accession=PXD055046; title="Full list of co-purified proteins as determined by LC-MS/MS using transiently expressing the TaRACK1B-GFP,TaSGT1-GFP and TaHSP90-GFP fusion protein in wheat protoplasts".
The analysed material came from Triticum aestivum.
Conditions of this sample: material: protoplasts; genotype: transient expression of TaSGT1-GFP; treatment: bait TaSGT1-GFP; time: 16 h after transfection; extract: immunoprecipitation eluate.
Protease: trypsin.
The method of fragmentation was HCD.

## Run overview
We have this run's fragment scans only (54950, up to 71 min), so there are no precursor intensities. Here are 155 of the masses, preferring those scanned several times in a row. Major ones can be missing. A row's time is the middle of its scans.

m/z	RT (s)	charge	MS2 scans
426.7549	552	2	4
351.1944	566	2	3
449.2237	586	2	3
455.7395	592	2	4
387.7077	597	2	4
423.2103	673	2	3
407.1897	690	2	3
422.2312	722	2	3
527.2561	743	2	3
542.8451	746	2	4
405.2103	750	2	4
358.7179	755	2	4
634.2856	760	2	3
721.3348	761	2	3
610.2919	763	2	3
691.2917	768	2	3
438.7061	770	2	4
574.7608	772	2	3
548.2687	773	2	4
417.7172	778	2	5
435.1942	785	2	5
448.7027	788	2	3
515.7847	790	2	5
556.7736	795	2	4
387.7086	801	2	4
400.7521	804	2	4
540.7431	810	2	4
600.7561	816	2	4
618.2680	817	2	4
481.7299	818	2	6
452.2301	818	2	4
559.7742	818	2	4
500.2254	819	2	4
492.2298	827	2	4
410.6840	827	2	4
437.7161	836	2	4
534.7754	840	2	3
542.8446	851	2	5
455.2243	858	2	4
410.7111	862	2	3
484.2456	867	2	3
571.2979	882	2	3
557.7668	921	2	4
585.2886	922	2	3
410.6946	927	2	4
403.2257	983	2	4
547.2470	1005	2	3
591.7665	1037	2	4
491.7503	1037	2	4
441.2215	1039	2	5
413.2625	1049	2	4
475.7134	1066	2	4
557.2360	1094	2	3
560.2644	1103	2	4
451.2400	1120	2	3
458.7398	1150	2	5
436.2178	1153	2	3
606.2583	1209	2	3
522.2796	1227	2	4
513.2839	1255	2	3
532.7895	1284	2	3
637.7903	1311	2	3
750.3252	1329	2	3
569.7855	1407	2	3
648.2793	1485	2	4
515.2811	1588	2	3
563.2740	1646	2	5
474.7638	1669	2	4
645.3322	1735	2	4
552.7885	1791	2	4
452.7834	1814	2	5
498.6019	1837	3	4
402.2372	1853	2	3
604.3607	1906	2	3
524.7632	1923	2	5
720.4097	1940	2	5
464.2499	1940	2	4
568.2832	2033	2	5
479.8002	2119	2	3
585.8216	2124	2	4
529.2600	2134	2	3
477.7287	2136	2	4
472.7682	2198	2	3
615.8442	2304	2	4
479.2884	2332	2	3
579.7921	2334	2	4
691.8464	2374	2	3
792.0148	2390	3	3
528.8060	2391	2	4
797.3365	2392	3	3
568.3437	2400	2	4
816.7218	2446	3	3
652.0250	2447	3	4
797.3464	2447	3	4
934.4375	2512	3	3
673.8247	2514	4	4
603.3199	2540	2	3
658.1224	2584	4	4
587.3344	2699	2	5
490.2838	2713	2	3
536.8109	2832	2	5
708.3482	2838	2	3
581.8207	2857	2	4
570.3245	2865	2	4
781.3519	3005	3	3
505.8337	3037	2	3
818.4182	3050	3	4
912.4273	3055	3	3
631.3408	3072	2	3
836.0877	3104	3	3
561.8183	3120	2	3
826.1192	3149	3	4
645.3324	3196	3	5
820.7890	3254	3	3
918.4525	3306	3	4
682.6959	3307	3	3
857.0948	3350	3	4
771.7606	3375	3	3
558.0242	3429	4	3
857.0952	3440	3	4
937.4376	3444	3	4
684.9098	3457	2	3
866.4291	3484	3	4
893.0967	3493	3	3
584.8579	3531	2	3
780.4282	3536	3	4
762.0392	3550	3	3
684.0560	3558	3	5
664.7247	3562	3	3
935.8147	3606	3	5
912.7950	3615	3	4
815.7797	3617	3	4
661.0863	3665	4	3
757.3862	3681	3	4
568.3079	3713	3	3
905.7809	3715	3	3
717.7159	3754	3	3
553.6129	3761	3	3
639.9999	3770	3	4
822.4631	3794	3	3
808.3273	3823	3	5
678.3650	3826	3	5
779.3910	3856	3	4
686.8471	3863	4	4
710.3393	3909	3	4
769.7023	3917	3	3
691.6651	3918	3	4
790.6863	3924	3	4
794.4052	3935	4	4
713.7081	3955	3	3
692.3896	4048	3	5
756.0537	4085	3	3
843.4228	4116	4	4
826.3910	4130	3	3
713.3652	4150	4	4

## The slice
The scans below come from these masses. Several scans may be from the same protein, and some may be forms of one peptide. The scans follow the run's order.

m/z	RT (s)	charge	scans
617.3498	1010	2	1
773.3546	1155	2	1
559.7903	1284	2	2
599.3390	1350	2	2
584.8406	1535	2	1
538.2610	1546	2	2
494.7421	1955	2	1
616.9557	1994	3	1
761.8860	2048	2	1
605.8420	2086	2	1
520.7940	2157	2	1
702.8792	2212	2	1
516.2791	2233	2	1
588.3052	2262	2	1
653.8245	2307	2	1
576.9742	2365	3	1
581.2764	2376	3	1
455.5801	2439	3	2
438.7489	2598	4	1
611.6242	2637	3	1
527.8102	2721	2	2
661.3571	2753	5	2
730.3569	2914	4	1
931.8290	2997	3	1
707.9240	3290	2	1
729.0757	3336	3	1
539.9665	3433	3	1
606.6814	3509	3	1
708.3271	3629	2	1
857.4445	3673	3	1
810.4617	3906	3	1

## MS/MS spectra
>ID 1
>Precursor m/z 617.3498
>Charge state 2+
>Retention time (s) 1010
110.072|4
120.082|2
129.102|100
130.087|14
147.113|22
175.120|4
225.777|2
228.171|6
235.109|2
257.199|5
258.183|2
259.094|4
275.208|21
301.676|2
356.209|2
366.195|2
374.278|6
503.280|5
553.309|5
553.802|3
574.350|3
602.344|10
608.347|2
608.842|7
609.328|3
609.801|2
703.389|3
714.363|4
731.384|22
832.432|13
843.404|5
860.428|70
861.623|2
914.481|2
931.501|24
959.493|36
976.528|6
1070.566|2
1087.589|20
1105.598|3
Annotation: {"120.082": "immonium F", "129.102": "y1-H2O", "130.087": "y1-NH3", "147.113": "y1", "228.171": "int(VK)", "257.199": "y2-H2O", "258.183": "y2-NH3", "259.094": "int(EE)", "275.208": "y2", "301.676": "b5^2+", "356.209": "b3", "366.195": "b6^2+", "374.278": "y3", "503.280": "b4", "574.350": "a5", "602.344": "b5", "608.347": "p-H2O^2+", "608.842": "p-NH3^2+", "703.389": "a6", "714.363": "b6-NH3", "731.384": "b6", "832.432": "a7", "843.404": "b7-NH3", "860.428": "b7", "931.501": "a8", "959.493": "b8", "1070.566": "b9-NH3", "1087.589": "b9"}
Peptide: RAQFVEEVKK (0.99)
Protein: Plastid acetyl-CoA carboxylase (Acc-1, A0A9R1IZV8)

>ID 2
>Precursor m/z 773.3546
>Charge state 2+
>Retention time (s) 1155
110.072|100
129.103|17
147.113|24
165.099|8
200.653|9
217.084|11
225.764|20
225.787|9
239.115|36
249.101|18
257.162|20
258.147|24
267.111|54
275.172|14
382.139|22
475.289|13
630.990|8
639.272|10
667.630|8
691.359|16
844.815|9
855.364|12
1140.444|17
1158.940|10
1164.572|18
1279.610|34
Annotation: {"110.072": "immonium H", "129.103": "y1-H2O", "147.113": "y1", "217.084": "int(SE)", "239.115": "a2", "249.101": "b2-H2O", "257.162": "y2-H2O", "258.147": "y2-NH3", "267.111": "b2", "275.172": "y2", "382.139": "b3", "475.289": "y4", "639.272": "b6", "691.359": "y6", "855.364": "b8", "1140.444": "b11-H2O", "1164.572": "y11", "1279.610": "y12"}
Peptide: HEN[Deamidated]GSLSESESLQK (0.99)
Protein: Plastid acetyl-CoA carboxylase (Acc-1, A0A9R1IZV8)

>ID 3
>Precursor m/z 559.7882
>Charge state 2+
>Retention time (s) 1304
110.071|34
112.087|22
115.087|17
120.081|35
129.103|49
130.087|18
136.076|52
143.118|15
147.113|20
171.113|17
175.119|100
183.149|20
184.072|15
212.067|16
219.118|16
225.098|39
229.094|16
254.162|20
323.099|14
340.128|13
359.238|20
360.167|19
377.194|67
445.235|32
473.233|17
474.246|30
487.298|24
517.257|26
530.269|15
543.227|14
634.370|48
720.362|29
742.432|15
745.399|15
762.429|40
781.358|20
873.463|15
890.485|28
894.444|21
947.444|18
Annotation: {"112.087": "immonium R-NH3", "120.081": "immonium F", "175.119": "y1", "212.067": "b2-NH3", "229.094": "b2", "340.128": "b3-NH3", "359.238": "y3", "487.298": "y4", "634.370": "y5", "745.399": "y6-NH3", "762.429": "y6", "873.463": "y7-NH3", "890.485": "y7"}
Peptide: NNQQFQALR (0.99)
Protein: Ubiquitin receptor RAD23 (CFC21_082898, A0A9R1L5S1)

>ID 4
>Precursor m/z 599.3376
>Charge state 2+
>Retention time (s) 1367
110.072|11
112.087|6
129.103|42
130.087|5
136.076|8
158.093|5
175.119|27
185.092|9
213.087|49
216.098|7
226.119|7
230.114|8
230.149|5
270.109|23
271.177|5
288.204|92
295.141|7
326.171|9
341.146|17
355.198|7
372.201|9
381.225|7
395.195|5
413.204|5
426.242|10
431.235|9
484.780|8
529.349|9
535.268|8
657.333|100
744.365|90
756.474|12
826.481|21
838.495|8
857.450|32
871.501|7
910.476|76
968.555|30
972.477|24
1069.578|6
Annotation: no ion series assigned
Peptide: unidentified

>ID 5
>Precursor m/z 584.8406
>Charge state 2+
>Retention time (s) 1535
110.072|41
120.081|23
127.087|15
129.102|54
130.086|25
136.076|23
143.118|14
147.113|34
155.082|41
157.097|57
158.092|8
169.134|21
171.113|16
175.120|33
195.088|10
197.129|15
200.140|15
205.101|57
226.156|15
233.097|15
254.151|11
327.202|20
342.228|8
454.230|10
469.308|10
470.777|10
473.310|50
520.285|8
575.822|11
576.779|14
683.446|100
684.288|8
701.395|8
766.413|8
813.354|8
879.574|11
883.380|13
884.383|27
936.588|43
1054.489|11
Annotation: {"129.102": "y1-H2O", "130.086": "y1-NH3", "147.113": "y1", "205.101": "a2", "233.097": "b2", "254.151": "int(GPV)", "327.202": "int(PTK)", "342.228": "y6^2+", "473.310": "y4", "683.446": "y6", "879.574": "y8", "936.588": "y9"}
Peptide: TMGPVPLPTKK (0.99)
Protein: Small ribosomal subunit protein uS10c (A0A3B6IUA6)

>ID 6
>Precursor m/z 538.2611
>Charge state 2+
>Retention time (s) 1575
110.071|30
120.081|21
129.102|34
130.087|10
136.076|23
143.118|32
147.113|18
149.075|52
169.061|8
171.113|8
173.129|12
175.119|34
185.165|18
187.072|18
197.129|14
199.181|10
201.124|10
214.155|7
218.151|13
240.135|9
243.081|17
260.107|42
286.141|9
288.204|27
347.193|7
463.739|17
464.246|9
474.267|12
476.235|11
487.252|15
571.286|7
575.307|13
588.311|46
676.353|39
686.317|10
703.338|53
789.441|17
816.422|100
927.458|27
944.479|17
Annotation: {"169.061": "int(GE-H2O)", "175.119": "y1", "187.072": "int(GE)", "243.081": "b2-NH3", "260.107": "b2", "288.204": "y2", "463.739": "y8-H2O^2+", "474.267": "y4", "571.286": "y5-NH3", "588.311": "y5", "686.317": "y6-NH3", "703.338": "y6", "816.422": "y7", "927.458": "y8-NH3", "944.479": "y8"}
Peptide: MQLDNGEIR (0.99)
Protein: Plastid acetyl-CoA carboxylase (Acc-1, A0A9R1IZV8)

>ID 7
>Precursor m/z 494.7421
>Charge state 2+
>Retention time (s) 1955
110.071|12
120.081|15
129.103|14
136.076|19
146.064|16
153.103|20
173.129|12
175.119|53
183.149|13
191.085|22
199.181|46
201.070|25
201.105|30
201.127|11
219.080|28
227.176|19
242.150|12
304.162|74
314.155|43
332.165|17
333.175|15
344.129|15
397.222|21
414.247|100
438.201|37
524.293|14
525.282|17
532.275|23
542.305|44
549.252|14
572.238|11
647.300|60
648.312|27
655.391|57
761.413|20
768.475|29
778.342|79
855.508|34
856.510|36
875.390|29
Annotation: {"175.119": "y1", "183.149": "a2", "304.162": "y2", "344.129": "int(PMD)", "438.201": "y7^2+", "532.275": "y4", "572.238": "int(PMDEV)", "647.300": "y5", "778.342": "y6", "875.390": "y7"}
Peptide: IPMDEVER (0.80); else LPMDIDER (0.10)

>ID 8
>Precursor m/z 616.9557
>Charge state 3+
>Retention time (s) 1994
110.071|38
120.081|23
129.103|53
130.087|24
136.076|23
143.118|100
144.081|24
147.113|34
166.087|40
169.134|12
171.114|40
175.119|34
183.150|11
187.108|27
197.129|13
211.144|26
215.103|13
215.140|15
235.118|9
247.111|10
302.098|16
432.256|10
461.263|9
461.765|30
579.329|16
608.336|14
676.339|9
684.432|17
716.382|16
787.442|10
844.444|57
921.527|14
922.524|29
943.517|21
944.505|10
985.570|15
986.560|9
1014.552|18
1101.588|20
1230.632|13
Annotation: {"110.071": "immonium H", "120.081": "immonium F", "143.118": "a2", "171.114": "b2", "175.119": "y1", "187.108": "int(VD-CO)", "215.103": "int(VD)", "302.098": "int(DDA)", "432.256": "y4", "579.329": "y5", "716.382": "y6", "844.444": "y8", "943.517": "y9", "1014.552": "y10", "1101.588": "y11", "1230.632": "y12"}
Peptide: AVDDAM[Oxidation]ESAVGAHFSGLR (0.99)
Protein: Uridine kinase (LOC123104303, A0A3B6KL22)

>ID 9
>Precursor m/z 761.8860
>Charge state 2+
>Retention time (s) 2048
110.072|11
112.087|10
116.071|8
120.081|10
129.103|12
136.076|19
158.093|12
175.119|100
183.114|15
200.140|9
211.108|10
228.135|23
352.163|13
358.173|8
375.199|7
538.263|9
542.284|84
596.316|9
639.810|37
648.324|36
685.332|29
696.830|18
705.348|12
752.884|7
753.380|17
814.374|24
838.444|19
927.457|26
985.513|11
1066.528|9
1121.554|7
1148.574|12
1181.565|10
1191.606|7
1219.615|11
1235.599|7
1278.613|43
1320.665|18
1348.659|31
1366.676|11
Annotation: {"112.087": "immonium R-NH3", "120.081": "immonium F", "136.076": "immonium Y", "158.093": "y1-NH3", "175.119": "y1", "200.140": "a2", "211.108": "b2-NH3", "228.135": "b2", "358.173": "y3-NH3", "375.199": "y3", "538.263": "y4", "542.284": "y8^2+", "596.316": "b5", "639.810": "y10-NH3^2+", "648.324": "y10^2+", "685.332": "y5", "696.830": "y11-NH3^2+", "705.348": "y11^2+", "752.884": "p-H2O^2+", "753.380": "p-NH3^2+", "814.374": "y6", "838.444": "b7", "927.457": "y7", "985.513": "b8", "1066.528": "y8-NH3", "1148.574": "b9", "1181.565": "y9-NH3", "1219.615": "b10", "1278.613": "y10-NH3", "1320.665": "a11", "1348.659": "b11"}
Peptide: INPDRIEFYAER (0.99)
Protein: Plastid acetyl-CoA carboxylase (Acc-1, A0A9R1IZV8)

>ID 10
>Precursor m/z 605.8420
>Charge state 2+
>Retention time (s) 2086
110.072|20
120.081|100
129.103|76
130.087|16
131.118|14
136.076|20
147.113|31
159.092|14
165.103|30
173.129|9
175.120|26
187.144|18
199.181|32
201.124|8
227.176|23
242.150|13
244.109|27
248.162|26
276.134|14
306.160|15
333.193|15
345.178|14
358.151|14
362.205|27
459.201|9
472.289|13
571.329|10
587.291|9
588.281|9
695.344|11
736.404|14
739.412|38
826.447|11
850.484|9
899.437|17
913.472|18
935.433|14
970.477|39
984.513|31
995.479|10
Annotation: {"175.120": "y1", "199.181": "a2", "227.176": "b2", "571.329": "y5", "739.412": "y7", "826.447": "y8", "913.472": "y9", "984.513": "y10"}
Peptide: LLASSPAPDLAR (0.99)
Protein: Conserved oligomeric Golgi complex subunit 5 (CFC21_012101, A0A9R1DP95)

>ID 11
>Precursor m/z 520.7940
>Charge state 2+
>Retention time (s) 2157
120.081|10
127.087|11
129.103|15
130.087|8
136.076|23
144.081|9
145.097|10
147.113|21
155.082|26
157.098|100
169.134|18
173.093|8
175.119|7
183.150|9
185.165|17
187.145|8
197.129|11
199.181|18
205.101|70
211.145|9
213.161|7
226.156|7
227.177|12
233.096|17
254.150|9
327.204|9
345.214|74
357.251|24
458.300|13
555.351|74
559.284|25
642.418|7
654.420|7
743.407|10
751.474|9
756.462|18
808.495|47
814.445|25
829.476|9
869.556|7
Compared with scan 5, the neutral mass is about 128.09 Da lighter. The peaks in common include scan 5's b2 and y1. Moved by the same mass: scan 5's y4 to 345.214 (y3 here), y6 to 555.351 (y5 here), y8 to 751.474 (y7 here), y9 to 808.495 (y8 here).
Annotation: {"127.087": "int(GP-CO)", "129.103": "y1-H2O", "130.087": "y1-NH3", "147.113": "y1", "155.082": "int(GP)", "169.134": "int(PV-CO)", "183.150": "int(PL-CO)", "197.129": "int(PV)", "205.101": "a2", "211.145": "int(PL)", "233.096": "b2", "254.150": "int(GPV)", "327.204": "y3-H2O", "345.214": "y3", "458.300": "y4", "555.351": "y5", "654.420": "y6", "751.474": "y7", "808.495": "y8"}
Peptide: TMGPVPLPTK (0.99)
Protein: Small ribosomal subunit protein uS10c (A0A3B6IUA6)

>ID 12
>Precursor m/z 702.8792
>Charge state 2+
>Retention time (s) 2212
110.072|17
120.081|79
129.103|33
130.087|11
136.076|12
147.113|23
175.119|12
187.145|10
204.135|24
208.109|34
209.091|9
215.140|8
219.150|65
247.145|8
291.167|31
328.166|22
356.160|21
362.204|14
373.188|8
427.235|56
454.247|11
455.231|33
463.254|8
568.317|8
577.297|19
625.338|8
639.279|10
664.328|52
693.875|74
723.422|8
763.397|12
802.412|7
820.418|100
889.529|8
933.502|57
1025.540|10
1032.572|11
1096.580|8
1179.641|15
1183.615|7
Annotation: {"120.081": "immonium F", "129.103": "y1-H2O", "130.087": "y1-NH3", "147.113": "y1", "204.135": "y2", "208.109": "b2-H2O", "209.091": "b2-NH3", "219.150": "int(FV-CO)", "247.145": "int(FV)", "291.167": "y3", "356.160": "b3-NH3", "362.204": "y4", "373.188": "b3", "454.247": "b4-H2O", "455.231": "b4-NH3", "463.254": "y5", "568.317": "b5-NH3", "577.297": "y7", "625.338": "b6-NH3", "664.328": "y8", "693.875": "p-H2O^2+", "723.422": "b7-H2O", "763.397": "y9", "802.412": "y10-H2O", "820.418": "y10", "933.502": "y11", "1025.540": "b11-H2O", "1032.572": "y12", "1096.580": "b12-H2O", "1179.641": "y13", "1183.615": "b13-H2O"}
Peptide: QPFVIGVSGGTASGK (0.99)
Protein: Uridine kinase (LOC123104303, A0A3B6KL22)

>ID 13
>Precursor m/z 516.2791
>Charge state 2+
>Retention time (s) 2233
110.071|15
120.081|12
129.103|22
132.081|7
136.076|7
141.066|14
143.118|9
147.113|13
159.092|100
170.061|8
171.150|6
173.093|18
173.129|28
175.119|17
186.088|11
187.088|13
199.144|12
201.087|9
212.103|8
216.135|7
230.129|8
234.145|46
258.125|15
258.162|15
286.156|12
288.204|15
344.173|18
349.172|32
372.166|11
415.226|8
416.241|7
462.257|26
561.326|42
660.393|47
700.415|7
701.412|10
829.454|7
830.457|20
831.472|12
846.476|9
Annotation: {"129.103": "y1-H2O", "147.113": "y1", "159.092": "immonium W", "171.150": "int(VV-CO)", "186.088": "b3", "199.144": "int(VV)", "216.135": "y2-H2O", "230.129": "int(AW-CO)", "234.145": "y2", "258.125": "int(AW)", "258.162": "int(WV-CO)", "286.156": "int(WV)", "344.173": "a4", "349.172": "y3", "372.166": "b4", "415.226": "y7-NH3^2+", "462.257": "y4", "561.326": "y5", "660.393": "y6", "829.454": "y7-NH3", "846.476": "y7"}
Peptide: GGAWVVIDSK (0.99)
Protein: Plastid acetyl-CoA carboxylase (Acc-1, A0A9R1IZV8)

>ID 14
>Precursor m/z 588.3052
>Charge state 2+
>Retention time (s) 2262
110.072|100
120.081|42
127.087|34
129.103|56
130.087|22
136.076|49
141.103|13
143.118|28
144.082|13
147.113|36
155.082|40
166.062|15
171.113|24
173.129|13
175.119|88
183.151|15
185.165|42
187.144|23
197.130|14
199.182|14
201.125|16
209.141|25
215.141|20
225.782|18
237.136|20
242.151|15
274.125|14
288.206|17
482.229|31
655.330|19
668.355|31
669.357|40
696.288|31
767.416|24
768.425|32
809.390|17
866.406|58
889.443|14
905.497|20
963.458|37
Annotation: {"136.076": "immonium Y", "175.119": "y1", "185.165": "a2", "482.229": "y9^2+", "696.288": "y6", "809.390": "y7", "866.406": "y8", "963.458": "y9"}
Peptide: VIPGLGEYGDR (0.85)
Protein: Uridine kinase (LOC123104303, A0A3B6KL22)

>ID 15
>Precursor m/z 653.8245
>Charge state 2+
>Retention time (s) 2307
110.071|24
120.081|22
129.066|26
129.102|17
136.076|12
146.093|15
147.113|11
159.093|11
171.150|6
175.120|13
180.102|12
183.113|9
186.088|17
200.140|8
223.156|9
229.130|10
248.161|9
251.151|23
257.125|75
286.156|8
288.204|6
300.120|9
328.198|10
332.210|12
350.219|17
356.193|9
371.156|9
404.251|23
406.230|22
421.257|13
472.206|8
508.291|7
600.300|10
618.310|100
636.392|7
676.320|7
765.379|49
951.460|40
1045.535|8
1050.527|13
Annotation: {"120.081": "immonium F", "129.066": "b2", "129.102": "y1-H2O", "147.113": "y1", "159.093": "immonium W", "186.088": "int(GQ)", "229.130": "a3", "248.161": "y2", "257.125": "b3", "286.156": "int(VW)", "300.120": "int(PDS)", "328.198": "a4", "356.193": "b4", "371.156": "int(PDSA)", "406.230": "y4", "472.206": "int(PDSAT)", "600.300": "y6-H2O", "618.310": "y6", "765.379": "y7", "951.460": "y8", "1050.527": "y9"}
Peptide: AGQVWFPDSATK (0.99)
Protein: Plastid acetyl-CoA carboxylase (Acc-1, A0A9R1IZV8)

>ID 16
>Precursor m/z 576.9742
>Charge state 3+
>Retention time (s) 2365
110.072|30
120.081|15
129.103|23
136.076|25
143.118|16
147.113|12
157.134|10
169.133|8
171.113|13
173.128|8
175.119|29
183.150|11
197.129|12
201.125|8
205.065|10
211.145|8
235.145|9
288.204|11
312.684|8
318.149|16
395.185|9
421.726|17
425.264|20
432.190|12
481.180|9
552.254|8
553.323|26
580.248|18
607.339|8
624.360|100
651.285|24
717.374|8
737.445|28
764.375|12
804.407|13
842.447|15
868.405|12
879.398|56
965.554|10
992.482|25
Annotation: {"110.072": "immonium H", "143.118": "int(VA-CO)", "171.113": "int(VA)", "175.119": "y1", "288.204": "y2", "312.684": "y5^2+", "425.264": "y3", "481.180": "b5", "552.254": "a6", "553.323": "y4", "580.248": "b6", "607.339": "y5-NH3", "624.360": "y5", "651.285": "b7", "737.445": "y6", "764.375": "b8", "879.398": "b9", "965.554": "y8", "992.482": "b10"}
Peptide: GGDNHVAIDLIAQHIR (0.99)
Protein: a variant or close relative of Uridine kinase (LOC123104303, A0A3B6KL22)

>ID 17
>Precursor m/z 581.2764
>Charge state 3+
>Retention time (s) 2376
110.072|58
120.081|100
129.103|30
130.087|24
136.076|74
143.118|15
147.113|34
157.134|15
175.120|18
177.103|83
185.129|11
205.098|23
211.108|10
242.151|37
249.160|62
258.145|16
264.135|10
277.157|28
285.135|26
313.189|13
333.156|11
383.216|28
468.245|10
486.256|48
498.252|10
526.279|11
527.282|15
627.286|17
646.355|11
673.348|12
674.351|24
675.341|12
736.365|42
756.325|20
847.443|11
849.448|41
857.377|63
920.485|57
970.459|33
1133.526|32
Annotation: {"110.072": "immonium H", "120.081": "immonium F", "136.076": "immonium Y", "175.120": "y1", "177.103": "a2", "205.098": "b2", "249.160": "int(YI-CO)", "277.157": "int(YI)", "333.156": "b3", "383.216": "y3", "627.286": "y5", "756.325": "y6", "857.377": "y7", "970.459": "y8", "1133.526": "y9"}
Peptide: GFQYIYLTEEDHAR (0.99)
Protein: Plastid acetyl-CoA carboxylase (Acc-1, A0A9R1IZV8)
Probably mixed in: AGIALNDNFVK (2+, m/z 581.32): y1 147.113, b3 242.151, b4 313.189, y6 736.365, y7 849.448, y8 920.485

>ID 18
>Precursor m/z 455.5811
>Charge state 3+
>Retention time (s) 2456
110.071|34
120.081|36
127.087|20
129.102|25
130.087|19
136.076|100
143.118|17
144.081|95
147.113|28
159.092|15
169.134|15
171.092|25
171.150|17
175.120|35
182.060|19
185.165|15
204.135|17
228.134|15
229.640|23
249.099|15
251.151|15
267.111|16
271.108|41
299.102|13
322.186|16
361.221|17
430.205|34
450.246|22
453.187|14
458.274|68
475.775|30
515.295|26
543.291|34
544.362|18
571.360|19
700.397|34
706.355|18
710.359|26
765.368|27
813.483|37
Annotation: {"110.071": "immonium H", "159.092": "immonium W", "175.120": "y1", "229.640": "y4^2+", "361.221": "y3", "453.187": "int(WEH)", "458.274": "y4", "475.775": "y8^2+", "543.291": "b9-H2O^2+", "571.360": "y5", "700.397": "y6", "813.483": "y7"}
Peptide: VWEHLELPVSR (0.99)
Protein: SET domain-containing protein (CFC21_066038, A0A9R1KM29)

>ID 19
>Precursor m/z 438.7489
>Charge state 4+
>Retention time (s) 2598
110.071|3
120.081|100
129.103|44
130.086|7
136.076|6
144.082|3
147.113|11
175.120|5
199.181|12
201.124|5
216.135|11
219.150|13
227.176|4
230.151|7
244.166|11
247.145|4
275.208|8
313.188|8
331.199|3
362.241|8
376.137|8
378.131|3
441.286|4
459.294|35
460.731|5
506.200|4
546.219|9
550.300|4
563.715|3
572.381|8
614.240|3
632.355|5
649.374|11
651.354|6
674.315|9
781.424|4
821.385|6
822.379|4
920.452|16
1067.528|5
Annotation: {"120.081": "immonium F", "129.103": "y1-H2O", "130.086": "y1-NH3", "147.113": "y1", "199.181": "int(IL-CO)", "216.135": "int(SK)", "219.150": "a2", "227.176": "int(IL)", "230.151": "y4^2+", "247.145": "b2", "275.208": "y2", "313.188": "int(PSK)", "362.241": "y3", "378.131": "int(FDD)", "441.286": "y4-H2O", "459.294": "y4", "460.731": "b8^2+", "546.219": "int(PAFDD)", "572.381": "y5", "920.452": "b8", "1067.528": "b9"}
Peptide: FVKPAFDDFILPSKK (0.99)
Protein: a variant or close relative of Uridine kinase (LOC123104303, A0A3B6KL22)

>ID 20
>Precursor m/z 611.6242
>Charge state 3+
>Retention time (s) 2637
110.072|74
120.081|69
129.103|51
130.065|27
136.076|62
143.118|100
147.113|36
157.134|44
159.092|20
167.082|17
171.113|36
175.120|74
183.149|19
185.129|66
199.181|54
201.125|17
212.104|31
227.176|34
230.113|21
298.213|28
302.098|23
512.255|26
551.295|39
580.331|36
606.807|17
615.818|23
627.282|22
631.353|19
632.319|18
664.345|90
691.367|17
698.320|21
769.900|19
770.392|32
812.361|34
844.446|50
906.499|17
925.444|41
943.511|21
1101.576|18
Compared with scan 8, the neutral mass is about 15.99 Da lighter. Recurring here: scan 8's b2, y1, y8, y9 and y11.
Annotation: {"110.072": "immonium H", "120.081": "immonium F", "143.118": "a2", "171.113": "b2", "175.120": "y1", "302.098": "int(DDA)", "551.295": "y11^2+", "606.807": "y12-H2O^2+", "615.818": "y12^2+", "770.392": "y7-NH3", "844.446": "y8", "943.511": "y9", "1101.576": "y11"}
Peptide: AVDDAMESAVGAHFSGLR (0.90)
Protein: Uridine kinase (LOC123104303, A0A3B6KL22)

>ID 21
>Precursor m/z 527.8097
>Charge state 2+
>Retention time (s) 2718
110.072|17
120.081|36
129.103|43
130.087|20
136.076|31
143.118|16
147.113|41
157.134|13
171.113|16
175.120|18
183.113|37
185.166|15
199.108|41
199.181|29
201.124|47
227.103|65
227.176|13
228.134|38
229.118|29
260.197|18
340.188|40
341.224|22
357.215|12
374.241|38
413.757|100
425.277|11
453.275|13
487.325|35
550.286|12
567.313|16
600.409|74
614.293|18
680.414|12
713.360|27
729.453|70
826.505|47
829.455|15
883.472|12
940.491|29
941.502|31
Annotation: {"129.103": "y1-H2O", "130.087": "y1-NH3", "147.113": "y1", "199.108": "int(PE-CO)", "199.181": "int(LI-CO)", "201.124": "a2", "227.103": "int(PE)", "227.176": "int(LI)", "228.134": "int(IN)", "229.118": "b2", "260.197": "y2", "340.188": "int(PEL)", "357.215": "y3-NH3", "374.241": "y3", "413.757": "y7^2+", "453.275": "int(PELI)", "487.325": "y4", "550.286": "b5-H2O", "567.313": "int(PELIN)", "600.409": "y5", "729.453": "y6", "826.505": "y7"}
Peptide: LDPELINLK (0.99)
Protein: Plastid acetyl-CoA carboxylase (Acc-1, A0A9R1IZV8)

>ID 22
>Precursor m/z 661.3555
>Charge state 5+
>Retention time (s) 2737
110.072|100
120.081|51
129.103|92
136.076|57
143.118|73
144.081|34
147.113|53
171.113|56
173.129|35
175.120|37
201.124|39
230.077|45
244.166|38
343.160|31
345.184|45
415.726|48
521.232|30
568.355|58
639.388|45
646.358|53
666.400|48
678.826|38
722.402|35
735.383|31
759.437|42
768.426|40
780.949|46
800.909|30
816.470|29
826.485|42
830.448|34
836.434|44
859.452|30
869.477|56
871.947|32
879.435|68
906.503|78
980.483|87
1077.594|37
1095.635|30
Annotation: {"110.072": "immonium H", "129.103": "y1-H2O", "147.113": "y1", "173.129": "a2", "201.124": "b2", "230.077": "int(DGG)", "666.400": "y13^2+", "780.949": "y15^2+", "800.909": "b16^2+", "816.470": "y16^2+", "826.485": "y8", "836.434": "b17^2+", "859.452": "b8", "871.947": "b18^2+"}
Peptide: ISVDHVAHLKPSDGGSAATQLAAHLTGIHSAIK (0.90)
Protein: COP9 signalosome complex subunit 6 (CFC21_108830, A0A9R0G5A3)

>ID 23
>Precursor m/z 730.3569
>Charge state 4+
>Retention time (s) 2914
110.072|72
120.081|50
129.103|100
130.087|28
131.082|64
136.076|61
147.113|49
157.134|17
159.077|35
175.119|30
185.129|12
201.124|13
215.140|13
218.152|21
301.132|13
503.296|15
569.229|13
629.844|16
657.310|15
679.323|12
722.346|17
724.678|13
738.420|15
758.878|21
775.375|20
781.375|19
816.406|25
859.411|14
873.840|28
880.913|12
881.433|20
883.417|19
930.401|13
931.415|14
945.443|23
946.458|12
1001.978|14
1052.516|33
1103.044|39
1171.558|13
Annotation: {"110.072": "immonium H", "131.082": "a2", "136.076": "immonium Y", "157.134": "int(AL-CO)", "159.077": "b2", "175.119": "y1", "185.129": "int(AL)", "215.140": "int(TI)", "301.132": "int(YH)", "503.296": "y4", "629.844": "y10^2+", "724.678": "b19^3+", "758.878": "y12^2+", "781.375": "y19^3+", "816.406": "y13^2+", "859.411": "y21^3+", "880.913": "y14^2+", "945.443": "y15^2+", "1001.978": "y16^2+", "1052.516": "y17^2+", "1103.044": "y18^2+", "1171.558": "y19^2+"}
Peptide: SALAAYHTTIEEDEELLEREDLQSR (0.99)
Protein: SET domain-containing protein (CFC21_066038, A0A9R1KM29)

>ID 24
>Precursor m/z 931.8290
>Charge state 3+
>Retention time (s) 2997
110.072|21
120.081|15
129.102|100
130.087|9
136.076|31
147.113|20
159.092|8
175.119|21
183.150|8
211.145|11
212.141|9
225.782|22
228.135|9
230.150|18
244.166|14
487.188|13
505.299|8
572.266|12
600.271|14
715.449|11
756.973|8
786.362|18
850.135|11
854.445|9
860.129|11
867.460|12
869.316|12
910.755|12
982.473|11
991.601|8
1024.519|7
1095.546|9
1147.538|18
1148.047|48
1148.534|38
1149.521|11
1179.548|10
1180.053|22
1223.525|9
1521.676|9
Annotation: no ion series assigned
Peptide: no confident match

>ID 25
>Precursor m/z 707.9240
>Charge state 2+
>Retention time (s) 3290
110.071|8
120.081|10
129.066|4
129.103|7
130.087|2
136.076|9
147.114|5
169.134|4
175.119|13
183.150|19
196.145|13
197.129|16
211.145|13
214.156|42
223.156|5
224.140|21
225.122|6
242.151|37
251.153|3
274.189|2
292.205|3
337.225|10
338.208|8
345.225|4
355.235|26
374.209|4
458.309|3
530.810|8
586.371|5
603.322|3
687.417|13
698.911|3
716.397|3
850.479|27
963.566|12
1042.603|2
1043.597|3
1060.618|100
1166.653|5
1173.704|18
Annotation: {"136.076": "immonium Y", "175.119": "y1", "183.150": "int(LP-CO)", "211.145": "int(LP)", "214.156": "a2", "224.140": "b2-H2O", "225.122": "b2-NH3", "242.151": "b2", "274.189": "y2", "337.225": "b3-H2O", "338.208": "b3-NH3", "345.225": "y3", "355.235": "b3", "374.209": "int(PLY)", "458.309": "y4", "530.810": "y9^2+", "586.371": "y5", "687.417": "y6", "716.397": "int(PLYTQI)", "850.479": "y7", "963.566": "y8", "1042.603": "y9-H2O", "1043.597": "y9-NH3", "1060.618": "y9", "1173.704": "y10"}
Peptide: QLLPLYTQIAVR (0.99)
Protein: Plastid acetyl-CoA carboxylase (Acc-1, A0A9R1IZV8)

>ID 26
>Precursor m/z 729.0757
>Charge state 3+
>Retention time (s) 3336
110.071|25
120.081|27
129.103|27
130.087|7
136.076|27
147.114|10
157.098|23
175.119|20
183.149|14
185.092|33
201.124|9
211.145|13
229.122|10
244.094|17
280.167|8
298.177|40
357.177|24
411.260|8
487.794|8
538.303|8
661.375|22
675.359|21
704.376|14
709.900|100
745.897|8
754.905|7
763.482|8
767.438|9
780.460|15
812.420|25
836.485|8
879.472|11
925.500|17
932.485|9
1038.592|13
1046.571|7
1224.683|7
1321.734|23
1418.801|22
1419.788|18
Annotation: {"110.071": "immonium H", "136.076": "immonium Y", "157.098": "a2", "175.119": "y1", "183.149": "int(PL-CO)", "185.092": "b2", "211.145": "int(PL)", "244.094": "int(QD)", "280.167": "b3-H2O", "298.177": "b3", "357.177": "int(LQD)", "411.260": "b4", "538.303": "y4", "661.375": "y11^2+", "675.359": "y5", "709.900": "y12^2+", "767.438": "b7", "812.420": "y6", "879.472": "y15-NH3^2+", "925.500": "y7", "1038.592": "y8", "1224.683": "y10", "1321.734": "y11", "1418.801": "y12"}
Peptide: SPLLQDLPPSVILHHLYSR (0.99)
Protein: Conserved oligomeric Golgi complex subunit 5 (CFC21_012101, A0A9R1DP95)

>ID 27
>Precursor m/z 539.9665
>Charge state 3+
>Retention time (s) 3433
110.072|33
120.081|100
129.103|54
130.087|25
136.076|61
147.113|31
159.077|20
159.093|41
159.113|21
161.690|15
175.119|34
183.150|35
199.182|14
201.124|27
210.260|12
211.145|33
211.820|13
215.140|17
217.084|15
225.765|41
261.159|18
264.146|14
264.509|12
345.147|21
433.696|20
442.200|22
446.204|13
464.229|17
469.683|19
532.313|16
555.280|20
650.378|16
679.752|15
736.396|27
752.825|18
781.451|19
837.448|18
Annotation: {"120.081": "immonium F", "129.103": "y1-H2O", "130.087": "y1-NH3", "147.113": "y1", "217.084": "b2", "261.159": "y2", "345.147": "b3", "442.200": "b4", "532.313": "y5", "555.280": "b5", "736.396": "y7", "781.451": "b7", "837.448": "y8"}
Peptide: TDQPIILTGFSALNK (0.99)
Protein: Plastid acetyl-CoA carboxylase (Acc-1, A0A9R1IZV8)

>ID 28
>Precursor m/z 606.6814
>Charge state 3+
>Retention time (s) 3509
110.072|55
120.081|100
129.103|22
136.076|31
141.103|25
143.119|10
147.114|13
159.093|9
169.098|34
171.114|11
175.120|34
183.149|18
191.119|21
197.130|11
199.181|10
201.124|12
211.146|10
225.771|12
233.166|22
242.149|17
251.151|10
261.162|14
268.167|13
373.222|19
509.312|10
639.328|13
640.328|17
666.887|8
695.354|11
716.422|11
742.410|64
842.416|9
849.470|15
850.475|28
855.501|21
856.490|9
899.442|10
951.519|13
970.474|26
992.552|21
Annotation: no ion series assigned
Peptide: unidentified

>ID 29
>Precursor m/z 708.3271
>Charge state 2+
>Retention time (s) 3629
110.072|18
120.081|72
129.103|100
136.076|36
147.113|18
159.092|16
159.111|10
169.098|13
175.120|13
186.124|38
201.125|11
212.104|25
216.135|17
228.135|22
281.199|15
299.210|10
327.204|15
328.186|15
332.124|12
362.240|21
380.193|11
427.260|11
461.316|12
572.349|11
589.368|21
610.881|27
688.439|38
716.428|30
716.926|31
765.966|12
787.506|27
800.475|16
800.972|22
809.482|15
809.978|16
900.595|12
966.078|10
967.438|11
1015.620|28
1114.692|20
Annotation: {"120.081": "immonium F", "129.103": "y1-H2O", "147.113": "y1", "159.092": "immonium W", "201.125": "y2-NH3", "332.124": "b3-H2O", "967.438": "y8"}
Peptide: DSFVETFEGWAK (0.50)
Protein: Plastid acetyl-CoA carboxylase (Acc-1, A0A9R1IZV8), if the peptide is right

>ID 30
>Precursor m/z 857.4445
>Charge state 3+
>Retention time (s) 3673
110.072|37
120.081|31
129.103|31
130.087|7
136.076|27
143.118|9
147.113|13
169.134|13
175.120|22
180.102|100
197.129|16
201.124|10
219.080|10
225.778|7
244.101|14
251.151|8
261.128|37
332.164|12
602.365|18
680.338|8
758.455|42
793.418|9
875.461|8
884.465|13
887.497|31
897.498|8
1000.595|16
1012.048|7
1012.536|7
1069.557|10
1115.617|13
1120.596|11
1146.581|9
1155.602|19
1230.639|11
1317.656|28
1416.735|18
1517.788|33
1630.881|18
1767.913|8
Annotation: {"110.072": "immonium H", "175.120": "y1", "197.129": "b2-CH4SO", "201.124": "int(TV)", "219.080": "int(M[Oxidation]A)", "251.151": "int(HL)", "261.128": "b2", "332.164": "b3", "602.365": "y5", "758.455": "y7", "875.461": "y16-H2O^2+", "884.465": "y16^2+", "887.497": "y8", "1012.048": "y19^2+", "1069.557": "y20^2+", "1115.617": "y10", "1155.602": "y22^2+", "1230.639": "y11", "1317.656": "y12", "1416.735": "y13", "1517.788": "y14", "1630.881": "y15", "1767.913": "y16"}
Peptide: IM[Oxidation]ATN[Deamidated]GVVHLTVSDDLEGVSNILR (0.95)
Protein: Plastid acetyl-CoA carboxylase (Acc-1, A0A9R1IZV8)

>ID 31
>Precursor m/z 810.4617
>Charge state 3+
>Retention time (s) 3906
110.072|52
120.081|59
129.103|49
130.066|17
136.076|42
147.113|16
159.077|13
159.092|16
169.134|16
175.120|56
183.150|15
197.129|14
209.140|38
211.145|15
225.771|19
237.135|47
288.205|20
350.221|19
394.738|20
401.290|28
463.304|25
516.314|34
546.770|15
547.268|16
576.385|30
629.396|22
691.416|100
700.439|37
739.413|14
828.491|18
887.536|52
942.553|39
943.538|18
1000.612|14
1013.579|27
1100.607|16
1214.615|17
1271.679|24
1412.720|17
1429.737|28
Annotation: {"110.072": "immonium H", "159.077": "int(GT)", "169.134": "int(PV-CO)", "175.120": "y1", "197.129": "int(PV)", "209.140": "a2", "237.135": "b2", "288.205": "y2", "350.221": "b3", "394.738": "b7^2+", "401.290": "y3", "463.304": "b4", "516.314": "y4", "576.385": "b5", "629.396": "y5", "691.416": "b6", "700.439": "y6", "828.491": "y7", "887.536": "b8", "942.553": "y8", "1000.612": "b9", "1013.579": "y9", "1100.607": "y10", "1271.679": "y12", "1412.720": "y14-NH3", "1429.737": "y14"}
Peptide: HVLLLDPVLGTGNSANQAIDLLR (0.90)
Protein: Uridine kinase (LOC123104303, A0A3B6KL22)

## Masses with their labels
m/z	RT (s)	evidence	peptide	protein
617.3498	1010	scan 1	RAQFVEEVKK	Acc-1
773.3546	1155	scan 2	HEN[Deamidated]GSLSESESLQK	Acc-1
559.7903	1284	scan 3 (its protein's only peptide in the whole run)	NNQQFQALR	Ubiquitin receptor RAD23 (A0A9R1L5S1) (rests on one peptide)
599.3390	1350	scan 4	unlabelled	-
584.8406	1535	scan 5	TMGPVPLPTKK	Small ribosomal subunit protein uS10c (A0A3B6IUA6)
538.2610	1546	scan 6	MQLDNGEIR	Acc-1
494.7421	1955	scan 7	IPMDEVER (uncertain)	-
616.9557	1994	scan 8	AVDDAM[Oxidation]ESAVGAHFSGLR	Uridine kinase (A0A3B6KL22)
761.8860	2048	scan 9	INPDRIEFYAER	Acc-1
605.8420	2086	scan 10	LLASSPAPDLAR	Conserved oligomeric Golgi complex subunit 5 (A0A9R1DP95)
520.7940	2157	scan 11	TMGPVPLPTK	Small ribosomal subunit protein uS10c (A0A3B6IUA6)
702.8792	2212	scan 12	QPFVIGVSGGTASGK	Uridine kinase (A0A3B6KL22)
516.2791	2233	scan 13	GGAWVVIDSK	Acc-1
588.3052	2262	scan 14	VIPGLGEYGDR	Uridine kinase (A0A3B6KL22)
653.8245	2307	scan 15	AGQVWFPDSATK	Acc-1
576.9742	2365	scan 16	GGDNHVAIDLIAQHIR	a variant or close relative of Uridine kinase (A0A3B6KL22)
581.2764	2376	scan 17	GFQYIYLTEEDHAR	Acc-1
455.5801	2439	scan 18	VWEHLELPVSR	SET domain-containing protein (A0A9R1KM29)
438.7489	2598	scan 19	FVKPAFDDFILPSKK	a variant or close relative of Uridine kinase (A0A3B6KL22)
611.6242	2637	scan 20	AVDDAMESAVGAHFSGLR	Uridine kinase (A0A3B6KL22)
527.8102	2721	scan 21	LDPELINLK	Acc-1
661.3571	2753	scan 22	ISVDHVAHLKPSDGGSAATQLAAHLTGIHSAIK	COP9 signalosome complex subunit 6 (A0A9R0G5A3)
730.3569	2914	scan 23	SALAAYHTTIEEDEELLEREDLQSR	SET domain-containing protein (A0A9R1KM29)
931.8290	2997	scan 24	unlabelled	-
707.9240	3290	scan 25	QLLPLYTQIAVR	Acc-1
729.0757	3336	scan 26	SPLLQDLPPSVILHHLYSR	Conserved oligomeric Golgi complex subunit 5 (A0A9R1DP95)
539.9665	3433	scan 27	TDQPIILTGFSALNK	Acc-1
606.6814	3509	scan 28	unlabelled	-
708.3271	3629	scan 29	DSFVETFEGWAK (only a guess)	Acc-1, if the peptide is right
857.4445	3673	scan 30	IM[Oxidation]ATN[Deamidated]GVVHLTVSDDLEGVSNILR	Acc-1
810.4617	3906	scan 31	HVLLLDPVLGTGNSANQAIDLLR	Uridine kinase (A0A3B6KL22)

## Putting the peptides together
- Scans 1, 2, 6, 9, 13, 15, 17, 21, 25, 27 and 30: 11 peptides of Plastid acetyl-CoA carboxylase (Acc-1, A0A9R1IZV8). These scans cover residues 1720-1733, 1743-1751, 1814-1828, 1846-1869, 1983-1994, 2059-2080, 2109-2117, 2125-2138, 2146-2157 and 2299-2308 of its 2311 residues. Scan 29 may belong here too.
- Scans 5 and 11: 2 peptides of Small ribosomal subunit protein uS10c (A0A3B6IUA6). These scans cover residues 119-129 of its 185 residues.
- Scans 8, 12, 14, 16, 19, 20 and 31: 6 peptides of Uridine kinase (LOC123104303, A0A3B6KL22) or of its close relatives.
- Scans 10 and 26: 2 peptides of Conserved oligomeric Golgi complex subunit 5 (CFC21_012101, A0A9R1DP95). These scans cover residues 174-185 and 727-745 of its 818 residues.
- Scans 18 and 23: 2 peptides of SET domain-containing protein (CFC21_066038, A0A9R1KM29). These scans cover residues 389-399 and 415-439 of its 496 residues.